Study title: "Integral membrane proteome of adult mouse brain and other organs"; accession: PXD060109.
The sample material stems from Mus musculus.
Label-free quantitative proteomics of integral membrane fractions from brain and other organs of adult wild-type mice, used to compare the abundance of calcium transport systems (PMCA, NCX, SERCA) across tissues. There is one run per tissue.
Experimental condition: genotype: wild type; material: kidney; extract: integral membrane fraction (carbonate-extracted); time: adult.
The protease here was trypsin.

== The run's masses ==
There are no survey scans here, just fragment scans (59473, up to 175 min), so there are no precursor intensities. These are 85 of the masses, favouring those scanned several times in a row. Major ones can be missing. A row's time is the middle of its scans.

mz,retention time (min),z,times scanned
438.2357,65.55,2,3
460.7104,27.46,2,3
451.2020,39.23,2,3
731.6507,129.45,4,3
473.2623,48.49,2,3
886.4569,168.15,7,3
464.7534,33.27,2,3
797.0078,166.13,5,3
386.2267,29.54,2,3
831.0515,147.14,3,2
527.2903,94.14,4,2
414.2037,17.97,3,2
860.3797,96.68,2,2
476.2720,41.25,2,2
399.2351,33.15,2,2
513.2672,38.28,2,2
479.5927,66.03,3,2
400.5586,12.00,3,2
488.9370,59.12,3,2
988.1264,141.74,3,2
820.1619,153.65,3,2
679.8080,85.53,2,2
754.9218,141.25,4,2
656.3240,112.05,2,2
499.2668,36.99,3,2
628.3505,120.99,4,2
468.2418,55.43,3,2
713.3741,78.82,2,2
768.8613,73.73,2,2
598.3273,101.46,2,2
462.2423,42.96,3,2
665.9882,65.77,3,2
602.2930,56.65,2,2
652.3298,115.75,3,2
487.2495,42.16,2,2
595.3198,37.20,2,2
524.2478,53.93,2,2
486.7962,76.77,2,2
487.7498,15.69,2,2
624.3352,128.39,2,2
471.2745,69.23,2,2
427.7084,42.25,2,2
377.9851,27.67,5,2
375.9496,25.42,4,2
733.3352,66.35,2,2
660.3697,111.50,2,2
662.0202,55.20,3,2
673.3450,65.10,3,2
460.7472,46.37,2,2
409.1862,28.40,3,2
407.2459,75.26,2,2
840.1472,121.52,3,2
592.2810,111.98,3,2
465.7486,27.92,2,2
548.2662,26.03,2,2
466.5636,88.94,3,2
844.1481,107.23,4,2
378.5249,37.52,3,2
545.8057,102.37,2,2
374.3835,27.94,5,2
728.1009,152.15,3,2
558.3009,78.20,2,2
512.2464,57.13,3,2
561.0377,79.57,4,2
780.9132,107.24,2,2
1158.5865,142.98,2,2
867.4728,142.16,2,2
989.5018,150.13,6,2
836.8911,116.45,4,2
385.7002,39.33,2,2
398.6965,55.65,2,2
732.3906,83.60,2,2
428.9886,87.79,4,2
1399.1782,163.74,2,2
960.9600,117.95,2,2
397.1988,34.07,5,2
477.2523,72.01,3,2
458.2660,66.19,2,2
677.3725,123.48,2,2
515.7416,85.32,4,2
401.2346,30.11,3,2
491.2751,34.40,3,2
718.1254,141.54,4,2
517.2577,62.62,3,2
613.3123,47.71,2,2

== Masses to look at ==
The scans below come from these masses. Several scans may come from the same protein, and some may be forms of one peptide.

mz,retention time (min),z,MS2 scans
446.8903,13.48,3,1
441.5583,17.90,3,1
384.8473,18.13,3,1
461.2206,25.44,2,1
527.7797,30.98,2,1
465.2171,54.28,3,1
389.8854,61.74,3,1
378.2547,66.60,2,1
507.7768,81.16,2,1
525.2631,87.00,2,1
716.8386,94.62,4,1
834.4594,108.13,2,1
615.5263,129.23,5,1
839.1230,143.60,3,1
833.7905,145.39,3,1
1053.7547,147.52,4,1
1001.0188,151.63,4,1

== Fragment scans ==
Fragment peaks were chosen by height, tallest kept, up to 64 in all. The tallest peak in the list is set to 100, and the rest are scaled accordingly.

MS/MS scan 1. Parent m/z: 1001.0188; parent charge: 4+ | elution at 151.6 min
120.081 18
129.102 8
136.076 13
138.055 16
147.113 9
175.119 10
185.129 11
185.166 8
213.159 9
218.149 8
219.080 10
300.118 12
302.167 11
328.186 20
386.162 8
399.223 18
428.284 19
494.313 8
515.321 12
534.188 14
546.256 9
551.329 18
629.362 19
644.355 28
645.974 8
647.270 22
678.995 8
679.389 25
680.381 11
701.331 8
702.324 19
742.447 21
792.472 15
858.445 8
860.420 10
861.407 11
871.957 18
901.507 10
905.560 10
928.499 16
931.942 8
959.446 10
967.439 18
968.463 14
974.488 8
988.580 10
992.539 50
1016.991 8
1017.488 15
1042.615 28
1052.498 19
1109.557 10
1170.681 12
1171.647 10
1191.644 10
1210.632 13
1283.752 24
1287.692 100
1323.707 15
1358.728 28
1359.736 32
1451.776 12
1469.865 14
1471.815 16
Interpreted peaks: 120.081 is F immonium; 129.102 is y1-H2O; 147.113 is y1; 218.149 is y2; 219.080 is b2; 300.118 is int PSD; 328.186 is int LVD; 399.223 is int ALVD; 428.284 is y4; 515.321 is y5; 534.188 is b5; 546.256 is int PSDFV; 629.362 is y6; 644.355 is y12++; 647.270 is b6; 742.447 is y7; 861.407 is b8; 931.942 is b16++; 967.439 is b17++; 974.488 is b9; 988.580 is y9; 1016.991 is b18++; 1017.488 is b18++ iso1; 1052.498 is b19++; 1287.692 is y12; 1358.728 is y13; 1359.736 is y13 iso1; 1471.815 is y14
Putative peptide: AM[+15.9949]EDAILTLC[+57.0215]EQLKDDAVALVDVIAPSDFVLNSPIAK
Probability: 0.99
Also possible: none in contention

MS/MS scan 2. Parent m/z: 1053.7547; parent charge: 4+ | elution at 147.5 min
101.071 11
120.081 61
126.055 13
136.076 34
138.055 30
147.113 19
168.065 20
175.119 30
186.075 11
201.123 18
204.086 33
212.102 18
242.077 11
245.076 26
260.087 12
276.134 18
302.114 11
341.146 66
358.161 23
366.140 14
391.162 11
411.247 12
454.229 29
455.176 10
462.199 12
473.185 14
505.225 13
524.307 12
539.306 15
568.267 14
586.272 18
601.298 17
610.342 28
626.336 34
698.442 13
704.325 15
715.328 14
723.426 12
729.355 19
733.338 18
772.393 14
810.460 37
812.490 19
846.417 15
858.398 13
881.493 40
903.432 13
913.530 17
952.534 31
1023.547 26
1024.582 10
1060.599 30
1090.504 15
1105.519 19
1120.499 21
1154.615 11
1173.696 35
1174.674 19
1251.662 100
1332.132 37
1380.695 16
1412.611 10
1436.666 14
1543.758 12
Interpreted peaks: 101.071 is Q immonium; 120.081 is F immonium; 136.076 is Y immonium; 175.119 is y1; 201.123 is a2; 212.102 is int PN; 245.076 is int DE; 276.134 is int FQ; 341.146 is int PNE; 358.161 is int DEL; 391.162 is int DFQ; 411.247 is y3; 454.229 is int LPNE; 455.176 is b4-H2O; 462.199 is int DFQA; 473.185 is b4; 539.306 is y4; 568.267 is b5-H2O; 586.272 is b5; 601.298 is int PNELF; 610.342 is y5; 626.336 is y12++; 715.328 is b6-H2O; 723.426 is y6; 729.355 is int PNELFQ; 733.338 is b6; 772.393 is y14++; 810.460 is y7; 846.417 is b7; 881.493 is y8; 903.432 is y16++; 952.534 is y9; 1090.504 is b9; 1105.519 is y19++; 1154.615 is y11; 1251.662 is y12; 1332.132 is y23++; 1380.695 is y13; 1436.666 is b12; 1543.758 is y14
Putative peptide: EVDELFLEDFQALPNELFQEFDYEPMAAASLAQVHR
Probability: 0.99
Also possible: none in contention

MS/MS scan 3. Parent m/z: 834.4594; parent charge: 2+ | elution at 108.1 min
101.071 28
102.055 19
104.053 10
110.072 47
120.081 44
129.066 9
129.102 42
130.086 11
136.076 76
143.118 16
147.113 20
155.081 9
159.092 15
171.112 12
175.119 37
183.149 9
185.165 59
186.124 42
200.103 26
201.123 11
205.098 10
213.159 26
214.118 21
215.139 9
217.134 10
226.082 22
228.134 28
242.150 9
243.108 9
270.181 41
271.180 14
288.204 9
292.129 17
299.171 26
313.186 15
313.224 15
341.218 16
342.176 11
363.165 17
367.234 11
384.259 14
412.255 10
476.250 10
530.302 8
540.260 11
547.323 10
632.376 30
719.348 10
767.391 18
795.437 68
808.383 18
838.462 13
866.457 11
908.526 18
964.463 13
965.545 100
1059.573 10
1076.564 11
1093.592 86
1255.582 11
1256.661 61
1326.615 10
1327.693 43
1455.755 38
Interpreted peaks: 101.071 is Q immonium; 129.066 is int GA; 136.076 is Y immonium; 143.118 is int GI-CO; 171.112 is int GI; 175.119 is y1; 185.165 is a2; 200.103 is int GAA; 201.123 is int SL; 213.159 is b2; 228.134 is int VGA; 270.181 is b3; 271.180 is y2-NH3; 288.204 is y2; 292.129 is int YQ; 299.171 is int QGI; 313.224 is a4; 341.218 is b4; 363.165 is int AYQ; 384.259 is y3-NH3; 412.255 is b5; 632.376 is y6; 795.437 is y7; 908.526 is y8; 965.545 is y9; 1076.564 is y10-NH3; 1093.592 is y10; 1256.661 is y11; 1327.693 is y12; 1455.755 is y14
Putative peptide: LVGAAYQGIYGSSLLR
Probability: 0.99
Also possible: none in contention

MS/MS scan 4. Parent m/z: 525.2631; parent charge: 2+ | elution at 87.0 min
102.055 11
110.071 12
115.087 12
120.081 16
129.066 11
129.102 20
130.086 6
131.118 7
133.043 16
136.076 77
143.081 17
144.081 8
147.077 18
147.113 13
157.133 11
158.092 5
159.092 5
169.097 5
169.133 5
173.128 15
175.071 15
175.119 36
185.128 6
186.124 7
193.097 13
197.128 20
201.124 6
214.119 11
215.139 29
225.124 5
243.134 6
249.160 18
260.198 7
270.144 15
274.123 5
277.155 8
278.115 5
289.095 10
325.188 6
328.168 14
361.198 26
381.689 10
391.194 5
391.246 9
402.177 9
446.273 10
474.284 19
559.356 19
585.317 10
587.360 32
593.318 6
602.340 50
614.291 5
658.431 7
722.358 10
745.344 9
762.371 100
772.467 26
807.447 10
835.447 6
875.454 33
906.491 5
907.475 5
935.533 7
Interpreted peaks: 133.043 is C(cam) immonium; 147.077 is a2; 158.092 is y1-NH3; 159.092 is W immonium; 175.071 is b2; 175.119 is y1; 270.144 is b3-H2O; 361.198 is y2; 381.689 is y5++; 402.177 is int LC[+57.0215]Q; 474.284 is y3; 585.317 is y4-NH3; 602.340 is y4; 745.344 is y5-NH3; 762.371 is y5; 875.454 is y6
Putative peptide: SSLC[+57.0215]QLWR
Probability: 0.99
Also possible: none in contention

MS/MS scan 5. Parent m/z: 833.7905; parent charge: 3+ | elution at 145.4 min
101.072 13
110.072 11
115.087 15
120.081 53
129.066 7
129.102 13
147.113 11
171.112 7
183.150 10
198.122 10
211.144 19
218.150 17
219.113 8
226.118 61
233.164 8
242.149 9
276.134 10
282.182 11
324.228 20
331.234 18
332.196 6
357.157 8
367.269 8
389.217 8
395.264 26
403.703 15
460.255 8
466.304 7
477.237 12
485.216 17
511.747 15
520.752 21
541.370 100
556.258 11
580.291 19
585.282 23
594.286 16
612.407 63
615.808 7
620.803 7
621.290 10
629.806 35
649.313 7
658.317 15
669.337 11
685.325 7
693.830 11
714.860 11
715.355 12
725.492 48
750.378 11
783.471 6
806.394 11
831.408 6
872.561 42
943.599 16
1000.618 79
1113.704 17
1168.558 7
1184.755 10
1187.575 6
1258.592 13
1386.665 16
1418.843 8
Interpreted peaks: 101.072 is a2; 110.072 is H immonium; 120.081 is F immonium; 129.066 is b2; 129.102 is y1-H2O; 147.113 is y1; 171.112 is int LG; 183.150 is int PL-CO; 198.122 is a3; 211.144 is int PL; 218.150 is y2; 219.113 is int FA; 226.118 is b3; 242.149 is int ALG; 276.134 is int GAF; 282.182 is int LAP; 324.228 is int PLL; 331.234 is y3; 332.196 is int FAL; 357.157 is int PQM; 389.217 is int FALG; 395.264 is int LAPL; 485.216 is b5; 541.370 is y5; 556.258 is int PQMQA; 612.407 is y6; 649.313 is b12-H2O++; 658.317 is b12++; 669.337 is int PQMQAL; 685.325 is b13-NH3++; 693.830 is b13++; 725.492 is y7; 750.378 is b14++; 872.561 is y8; 943.599 is y9; 1000.618 is y10; 1113.704 is y11; 1168.558 is b11; 1386.665 is b13; 1418.843 is y14
Putative peptide: GAPQMQALHFSFALGAFLAPLLAK
Probability: 0.98
Also possible: none in contention

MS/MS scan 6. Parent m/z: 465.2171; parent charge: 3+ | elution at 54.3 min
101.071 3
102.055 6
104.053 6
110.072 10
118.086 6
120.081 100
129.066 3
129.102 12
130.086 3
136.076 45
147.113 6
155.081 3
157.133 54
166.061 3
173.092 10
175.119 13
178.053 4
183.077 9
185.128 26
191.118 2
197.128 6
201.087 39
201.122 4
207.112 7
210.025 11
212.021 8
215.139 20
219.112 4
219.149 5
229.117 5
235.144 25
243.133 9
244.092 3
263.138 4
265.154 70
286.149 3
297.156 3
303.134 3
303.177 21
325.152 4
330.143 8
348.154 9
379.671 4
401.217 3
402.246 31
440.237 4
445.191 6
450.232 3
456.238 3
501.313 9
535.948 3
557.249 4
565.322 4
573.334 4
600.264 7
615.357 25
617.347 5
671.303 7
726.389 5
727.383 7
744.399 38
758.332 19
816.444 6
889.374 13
Interpreted peaks: 101.071 is Q immonium; 102.055 is E immonium; 104.053 is M immonium; 110.072 is H immonium; 136.076 is Y immonium; 175.119 is y1; 235.144 is a2; 263.138 is b2; 286.149 is y2-NH3; 303.177 is y2; 379.671 is y6++; 440.237 is y3; 445.191 is y7++; 557.249 is y9-H2O++; 600.264 is y4; 671.303 is y5; 758.332 is y6; 889.374 is y7
Putative peptide: YVEIMSAC[+57.0215]HQR
Probability: 0.99
Also possible: none in contention
Probably co-isolated: ALENVVGAR, 2+, precursor 464.76. Ions: 185.128 is b2; 402.246 is y4; 501.313 is y5; 615.357 is y6; 744.399 is y7

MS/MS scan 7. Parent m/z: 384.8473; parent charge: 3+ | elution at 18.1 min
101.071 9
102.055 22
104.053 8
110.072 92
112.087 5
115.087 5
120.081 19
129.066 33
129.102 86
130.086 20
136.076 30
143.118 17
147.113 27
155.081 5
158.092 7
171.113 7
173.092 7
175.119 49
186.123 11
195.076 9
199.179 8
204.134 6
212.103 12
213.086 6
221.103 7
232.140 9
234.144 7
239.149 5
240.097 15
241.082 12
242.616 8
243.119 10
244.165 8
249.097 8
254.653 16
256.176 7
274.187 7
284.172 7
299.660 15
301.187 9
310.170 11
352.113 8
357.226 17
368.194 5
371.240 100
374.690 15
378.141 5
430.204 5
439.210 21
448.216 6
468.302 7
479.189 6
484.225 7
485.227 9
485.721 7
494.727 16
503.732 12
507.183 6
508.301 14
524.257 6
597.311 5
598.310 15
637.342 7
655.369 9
Interpreted peaks: 101.071 is Q immonium; 102.055 is a1; 110.072 is H immonium; 112.087 is R-NH3 immonium; 158.092 is y1-NH3; 175.119 is y1; 186.123 is y3++; 240.097 is b2-H2O; 241.082 is b2-NH3; 254.653 is y4++; 256.176 is y2-H2O; 274.187 is y2; 310.170 is y5-H2O++; 371.240 is y3; 374.690 is y6-H2O++; 439.210 is y7-H2O++; 448.216 is y7++; 503.732 is y8-NH3++; 508.301 is y4; 637.342 is y5
Putative peptide: EQEEEHPVR
Probability: 0.99
Also possible: none in contention

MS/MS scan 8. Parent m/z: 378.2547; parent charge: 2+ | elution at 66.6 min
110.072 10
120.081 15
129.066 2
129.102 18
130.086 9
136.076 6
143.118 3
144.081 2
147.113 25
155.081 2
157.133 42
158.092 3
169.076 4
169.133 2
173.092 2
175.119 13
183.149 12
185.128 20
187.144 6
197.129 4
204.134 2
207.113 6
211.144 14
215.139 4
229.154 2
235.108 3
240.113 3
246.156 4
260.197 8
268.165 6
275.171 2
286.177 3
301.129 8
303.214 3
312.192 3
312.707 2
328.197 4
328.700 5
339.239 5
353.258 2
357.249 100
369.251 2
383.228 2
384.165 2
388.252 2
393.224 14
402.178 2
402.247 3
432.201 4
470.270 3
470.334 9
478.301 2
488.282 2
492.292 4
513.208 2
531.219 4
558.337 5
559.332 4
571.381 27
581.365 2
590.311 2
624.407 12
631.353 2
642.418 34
Interpreted peaks: 129.102 is y1-H2O; 130.086 is y1-NH3; 147.113 is y1; 155.081 is int AT-H2O; 157.133 is a2; 173.092 is int AT; 183.149 is int LP-CO; 185.128 is b2; 187.144 is int TL-CO; 197.129 is int TL-H2O; 211.144 is int LP; 215.139 is int TL; 260.197 is y2; 268.165 is b3-H2O; 286.177 is b3; 312.192 is int TLP; 312.707 is y6-H2O++; 339.239 is y3-H2O; 357.249 is y3; 369.251 is precursor-H2O++; 383.228 is int ATLP; 470.334 is y4; 478.301 is b5-H2O; 571.381 is y5; 624.407 is y6-H2O; 642.418 is y6
Putative peptide: LATLPLK
Probability: 0.99
Also possible: none in contention
Probably co-isolated: YHTEIVFAR, 3+, precursor 379.20. Ions: 175.119 is y1; 246.156 is y2; 301.129 is b2; 393.224 is y3; 402.178 is b3; 492.292 is y4; 531.219 is b4

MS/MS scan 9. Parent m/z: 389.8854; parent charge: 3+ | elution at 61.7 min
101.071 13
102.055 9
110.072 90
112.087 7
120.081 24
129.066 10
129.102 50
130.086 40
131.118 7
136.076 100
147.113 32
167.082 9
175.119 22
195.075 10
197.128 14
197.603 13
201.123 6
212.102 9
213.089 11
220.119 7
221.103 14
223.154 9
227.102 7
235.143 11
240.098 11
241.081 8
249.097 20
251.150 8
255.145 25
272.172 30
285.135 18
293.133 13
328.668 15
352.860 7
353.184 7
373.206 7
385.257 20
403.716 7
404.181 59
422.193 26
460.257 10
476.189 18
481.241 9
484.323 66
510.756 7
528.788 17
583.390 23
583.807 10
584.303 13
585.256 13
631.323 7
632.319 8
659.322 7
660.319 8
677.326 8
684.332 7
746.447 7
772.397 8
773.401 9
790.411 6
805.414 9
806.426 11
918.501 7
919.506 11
Interpreted peaks: 110.072 is H immonium; 112.087 is R-NH3 immonium; 120.081 is F immonium; 136.076 is Y immonium; 175.119 is y1; 255.145 is y2-NH3; 272.172 is y2; 285.135 is b2; 293.133 is b4++; 385.257 is y3; 404.181 is b3-H2O; 422.193 is b3; 484.323 is y4; 583.390 is y5; 585.256 is b4; 684.332 is b5; 746.447 is y6
Putative peptide: HFHYVVIPR
Probability: 0.99
Also possible: none in contention

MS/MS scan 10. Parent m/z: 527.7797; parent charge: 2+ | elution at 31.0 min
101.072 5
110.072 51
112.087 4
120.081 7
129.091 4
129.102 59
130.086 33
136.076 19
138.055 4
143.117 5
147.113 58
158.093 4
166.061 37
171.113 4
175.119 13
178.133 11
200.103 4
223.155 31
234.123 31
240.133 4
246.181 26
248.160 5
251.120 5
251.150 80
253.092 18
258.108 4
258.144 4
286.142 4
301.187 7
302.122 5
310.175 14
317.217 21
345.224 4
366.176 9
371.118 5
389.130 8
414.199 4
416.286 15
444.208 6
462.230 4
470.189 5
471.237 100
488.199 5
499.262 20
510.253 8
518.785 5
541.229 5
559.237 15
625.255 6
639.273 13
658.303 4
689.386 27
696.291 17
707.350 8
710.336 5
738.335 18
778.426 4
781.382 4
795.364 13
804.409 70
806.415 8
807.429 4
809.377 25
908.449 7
Interpreted peaks: 110.072 is H immonium; 129.102 is y1-H2O; 130.086 is y1-NH3; 143.117 is int VA-CO; 147.113 is y1; 171.113 is int VA; 223.155 is a2; 246.181 is y2; 251.150 is b2; 253.092 is int HD; 286.142 is int DVA; 317.217 is y3; 366.176 is b3; 389.130 is int DGTD; 416.286 is y4; 462.230 is y9-H2O++; 471.237 is y9++; 639.273 is b6; 689.386 is y7; 738.335 is b7; 781.382 is a8; 804.409 is y8; 809.377 is b8; 908.449 is b9
Putative peptide: LHDGTDVAVK
Probability: 0.99
Also possible: none in contention

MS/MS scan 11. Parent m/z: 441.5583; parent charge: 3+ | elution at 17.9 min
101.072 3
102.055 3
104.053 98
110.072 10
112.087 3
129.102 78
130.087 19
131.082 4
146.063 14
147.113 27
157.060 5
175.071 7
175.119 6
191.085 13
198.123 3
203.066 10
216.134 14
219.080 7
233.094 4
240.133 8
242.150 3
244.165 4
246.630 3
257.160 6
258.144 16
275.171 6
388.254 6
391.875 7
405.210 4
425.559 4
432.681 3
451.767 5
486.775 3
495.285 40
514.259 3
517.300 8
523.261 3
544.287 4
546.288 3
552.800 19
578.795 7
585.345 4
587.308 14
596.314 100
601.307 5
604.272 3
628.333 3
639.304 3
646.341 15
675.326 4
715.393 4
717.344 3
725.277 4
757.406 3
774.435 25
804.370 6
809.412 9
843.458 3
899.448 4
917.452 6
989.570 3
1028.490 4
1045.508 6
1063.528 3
Interpreted peaks: 101.072 is Q immonium; 102.055 is E immonium; 104.053 is M immonium; 129.102 is y1-H2O; 130.087 is y1-NH3; 147.113 is y1; 175.071 is int SD-CO; 191.085 is a2; 198.123 is int SK-H2O; 203.066 is int SD; 216.134 is int SK; 219.080 is b2; 242.150 is int LQ; 257.160 is y2-H2O; 258.144 is y2-NH3; 275.171 is y2; 388.254 is y3; 451.767 is y7++; 486.775 is y8-NH3++; 495.285 is y8++; 517.300 is y4; 544.287 is y9-NH3++; 552.800 is y9++; 587.308 is y10-H2O++; 596.314 is y10++; 628.333 is y5-H2O; 646.341 is y5; 757.406 is y6-NH3; 774.435 is y6; 989.570 is y8
Putative peptide: MSDSKKEELQK
Probability: 0.99
Also possible: none in contention

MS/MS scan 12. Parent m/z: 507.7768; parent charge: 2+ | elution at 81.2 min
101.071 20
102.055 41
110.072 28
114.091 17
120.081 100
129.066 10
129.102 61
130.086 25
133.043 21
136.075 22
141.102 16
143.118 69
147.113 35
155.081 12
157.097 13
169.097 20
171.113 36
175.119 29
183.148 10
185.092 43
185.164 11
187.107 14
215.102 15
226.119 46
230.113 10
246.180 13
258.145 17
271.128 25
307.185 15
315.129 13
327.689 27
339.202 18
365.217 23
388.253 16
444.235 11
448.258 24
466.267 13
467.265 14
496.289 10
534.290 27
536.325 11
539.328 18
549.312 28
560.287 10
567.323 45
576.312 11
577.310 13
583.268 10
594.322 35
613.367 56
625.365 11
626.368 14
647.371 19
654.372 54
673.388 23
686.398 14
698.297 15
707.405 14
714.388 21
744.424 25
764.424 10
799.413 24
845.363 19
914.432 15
Interpreted peaks: 102.055 is E immonium; 114.091 is a1; 129.102 is y1-H2O; 130.086 is y1-NH3; 147.113 is y1; 246.180 is y2; 271.128 is b2; 673.388 is y6; 744.424 is y7
Putative peptide: [+27.9949]-IEANEALVK
Probability: 0.40
Also possible: none in contention

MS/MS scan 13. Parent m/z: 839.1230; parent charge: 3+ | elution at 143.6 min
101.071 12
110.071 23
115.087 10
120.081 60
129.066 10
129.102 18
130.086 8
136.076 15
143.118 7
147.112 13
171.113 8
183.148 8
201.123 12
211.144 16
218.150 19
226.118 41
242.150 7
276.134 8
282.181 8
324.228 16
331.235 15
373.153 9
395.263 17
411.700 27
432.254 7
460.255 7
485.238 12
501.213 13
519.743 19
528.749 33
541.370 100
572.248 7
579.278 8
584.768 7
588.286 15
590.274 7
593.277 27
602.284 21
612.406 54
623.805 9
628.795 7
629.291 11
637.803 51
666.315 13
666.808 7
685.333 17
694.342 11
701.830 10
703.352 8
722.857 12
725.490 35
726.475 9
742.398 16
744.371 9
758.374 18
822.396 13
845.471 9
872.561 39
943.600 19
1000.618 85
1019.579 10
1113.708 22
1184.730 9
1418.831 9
Compared with scan 5, this peptide measures about 16.00 Da heavier. Recurring here: that scan's y5, y6, y7, y8, y9, y10, y11 and y14. Shifted by that mass, divided by the ion's charge: scan 5's b5 to 501.213, b12++ to 666.315, b13++ to 701.830, b14++ to 758.374.
Interpreted peaks: 101.071 is a2; 110.071 is H immonium; 120.081 is F immonium; 129.066 is b2; 129.102 is y1-H2O; 130.086 is y1-NH3; 143.118 is int LG-CO; 147.112 is y1; 171.113 is int LG; 183.148 is int PL-CO; 201.123 is y2-NH3; 211.144 is int PL; 218.150 is y2; 226.118 is b3; 242.150 is int ALG; 276.134 is int GAF; 282.181 is int LAP; 324.228 is int PLL; 331.235 is y3; 373.153 is int PQM[+15.9949]; 395.263 is int LAPL; 501.213 is b5; 541.370 is y5; 572.248 is int PQM[+15.9949]QA; 612.406 is y6; 666.315 is b12++; 685.333 is int PQM[+15.9949]QAL; 701.830 is b13++; 725.490 is y7; 758.374 is b14++; 822.396 is b16++; 872.561 is y8; 943.600 is y9; 1000.618 is y10; 1113.708 is y11; 1184.730 is y12; 1418.831 is y14
Putative peptide: GAPQM[+15.9949]QALHFSFALGAFLAPLLAK
Probability: 0.98
Also possible: none in contention

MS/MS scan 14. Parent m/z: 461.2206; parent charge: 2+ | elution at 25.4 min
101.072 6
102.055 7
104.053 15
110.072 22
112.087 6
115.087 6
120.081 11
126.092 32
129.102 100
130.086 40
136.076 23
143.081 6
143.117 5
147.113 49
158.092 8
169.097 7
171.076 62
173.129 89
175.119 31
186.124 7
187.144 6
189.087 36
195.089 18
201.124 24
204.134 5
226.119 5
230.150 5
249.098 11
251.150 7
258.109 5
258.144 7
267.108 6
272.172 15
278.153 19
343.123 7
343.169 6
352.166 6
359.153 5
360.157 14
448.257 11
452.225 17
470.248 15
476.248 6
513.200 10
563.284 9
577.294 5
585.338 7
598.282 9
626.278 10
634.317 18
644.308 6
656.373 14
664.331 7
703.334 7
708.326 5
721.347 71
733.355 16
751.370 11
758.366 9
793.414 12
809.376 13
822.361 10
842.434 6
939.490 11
Interpreted peaks: 102.055 is E immonium; 104.053 is M immonium; 129.102 is y1-H2O; 130.086 is y1-NH3; 147.113 is y1; 186.124 is a2; 708.326 is y6; 758.366 is y7-CH4SO; 822.361 is y7
Putative peptide: VNDM[+15.9949]EGIK
Probability: 0.80
Also possible: none in contention

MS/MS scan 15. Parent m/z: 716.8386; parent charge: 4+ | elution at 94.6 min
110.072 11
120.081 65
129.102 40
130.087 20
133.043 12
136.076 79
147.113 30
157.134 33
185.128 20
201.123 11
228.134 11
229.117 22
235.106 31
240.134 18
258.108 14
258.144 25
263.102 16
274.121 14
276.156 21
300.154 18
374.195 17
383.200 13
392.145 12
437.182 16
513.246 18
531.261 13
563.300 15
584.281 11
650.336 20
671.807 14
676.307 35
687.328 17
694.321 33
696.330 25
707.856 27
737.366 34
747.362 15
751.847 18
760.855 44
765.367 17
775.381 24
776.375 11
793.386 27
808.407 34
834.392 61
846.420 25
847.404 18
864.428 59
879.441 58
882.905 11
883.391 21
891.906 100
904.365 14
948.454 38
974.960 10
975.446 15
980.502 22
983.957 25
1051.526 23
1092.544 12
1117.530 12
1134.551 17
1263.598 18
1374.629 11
Interpreted peaks: nothing assigned
Putative peptide: unidentified

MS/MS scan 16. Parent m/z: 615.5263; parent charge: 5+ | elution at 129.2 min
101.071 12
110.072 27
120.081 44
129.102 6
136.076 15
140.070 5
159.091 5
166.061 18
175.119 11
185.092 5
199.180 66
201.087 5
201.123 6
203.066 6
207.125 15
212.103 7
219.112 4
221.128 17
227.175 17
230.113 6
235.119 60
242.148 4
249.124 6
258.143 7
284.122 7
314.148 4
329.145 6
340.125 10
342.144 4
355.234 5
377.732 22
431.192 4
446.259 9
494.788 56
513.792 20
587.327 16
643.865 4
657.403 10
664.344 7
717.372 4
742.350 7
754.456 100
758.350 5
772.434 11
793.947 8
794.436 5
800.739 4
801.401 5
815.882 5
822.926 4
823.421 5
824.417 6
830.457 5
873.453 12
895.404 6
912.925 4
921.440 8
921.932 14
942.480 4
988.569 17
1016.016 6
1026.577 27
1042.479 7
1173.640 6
Interpreted peaks: 101.071 is Q immonium; 110.072 is H immonium; 120.081 is F immonium; 175.119 is y1; 199.180 is a2; 201.087 is int AE; 203.066 is int SD; 207.125 is int PH-CO; 212.103 is int QT-H2O; 219.112 is int FA; 221.128 is int TF-CO; 227.175 is b2; 230.113 is int QT; 235.119 is int PH; 242.148 is int IQ; 249.124 is int TF; 329.145 is int AEQ; 340.125 is int HSD; 355.234 is b3; 377.732 is y7++; 446.259 is y8++; 494.788 is y9++; 657.403 is y6; 664.344 is y12++; 754.456 is y7; 800.739 is y21+++; 822.926 is y15++; 823.421 is y15++ iso1; 824.417 is y22+++; 873.453 is y16++; 942.480 is b16++; 988.569 is y9; 1026.577 is b9-H2O; 1173.640 is b10-H2O
Putative peptide: LIQTFAEQIFHTGFIHSDPHPGNVLVR
Probability: 0.99
Also possible: none in contention

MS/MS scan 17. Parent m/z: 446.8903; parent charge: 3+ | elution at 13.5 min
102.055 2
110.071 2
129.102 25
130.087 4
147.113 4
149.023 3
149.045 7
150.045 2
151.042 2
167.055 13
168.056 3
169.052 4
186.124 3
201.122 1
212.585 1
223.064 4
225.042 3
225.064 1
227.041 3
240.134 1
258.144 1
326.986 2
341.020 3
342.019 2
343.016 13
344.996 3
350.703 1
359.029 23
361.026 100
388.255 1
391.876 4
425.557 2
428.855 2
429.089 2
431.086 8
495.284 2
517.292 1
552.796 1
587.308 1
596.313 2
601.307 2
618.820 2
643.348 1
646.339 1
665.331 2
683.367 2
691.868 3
Compared with scan 11, the neutral mass is about 16.00 Da heavier. The peaks in common include scan 11's y1, y3, y4, y5, y8++, y9++ and y10++.
Interpreted peaks: 102.055 is E immonium; 129.102 is y1-H2O; 130.087 is y1-NH3; 147.113 is y1; 258.144 is y2-NH3; 388.255 is y3; 425.557 is precursor-CH4SO+++; 495.284 is y8++; 517.292 is y4; 552.796 is y9++; 587.308 is y10-H2O++; 596.313 is y10++; 646.339 is y5
Putative peptide: M[+15.9949]SDSKKEELQK
Probability: 0.90
Also possible: none in contention

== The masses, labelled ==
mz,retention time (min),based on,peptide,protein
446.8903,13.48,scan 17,M[+15.9949]SDSKKEELQK,Erp29
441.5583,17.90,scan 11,MSDSKKEELQK,Erp29
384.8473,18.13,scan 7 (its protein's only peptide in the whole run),EQEEEHPVR,Bfar (rests on one peptide)
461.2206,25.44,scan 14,VNDM[+15.9949]EGIK (uncertain),"Adck5, if the peptide is right"
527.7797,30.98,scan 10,LHDGTDVAVK,Adck5
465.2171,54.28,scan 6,YVEIMSAC[+57.0215]HQR,Adck5
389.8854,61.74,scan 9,HFHYVVIPR,Adck5
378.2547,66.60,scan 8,LATLPLK,Mfsd4b1
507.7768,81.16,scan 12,[+27.9949]-IEANEALVK (only a guess),"Atp5f1d, if the peptide is right"
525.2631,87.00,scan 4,SSLC[+57.0215]QLWR,Adck5
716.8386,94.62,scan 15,unknown,-
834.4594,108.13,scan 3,LVGAAYQGIYGSSLLR,Adck5
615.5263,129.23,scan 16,LIQTFAEQIFHTGFIHSDPHPGNVLVR,Adck5
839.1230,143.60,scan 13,GAPQM[+15.9949]QALHFSFALGAFLAPLLAK,Mfsd4b1
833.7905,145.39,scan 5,GAPQMQALHFSFALGAFLAPLLAK,Mfsd4b1
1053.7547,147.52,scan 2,EVDELFLEDFQALPNELFQEFDYEPMAAASLAQVHR,Adck5
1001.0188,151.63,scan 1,AM[+15.9949]EDAILTLC[+57.0215]EQLKDDAVALVDVIAPSDFVLNSPIAK,Acox3

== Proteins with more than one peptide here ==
- Scans 2, 3, 4, 6, 9, 10 and 16: 7 peptides of Uncharacterized aarF domain-containing protein kinase 5 (Adck5, Q80V03). These scans cover residues 119-129, 181-216, 219-228, 294-302, 343-369, 395-402 and 515-530 of its 582 residues. Scan 14 may belong here too.
- Scans 5, 8 and 13: 2 peptides of Sodium-dependent glucose transporter 1A (Mfsd4b1, Q8VCV9). These scans cover residues 117-140 and 406-412 of its 425 residues.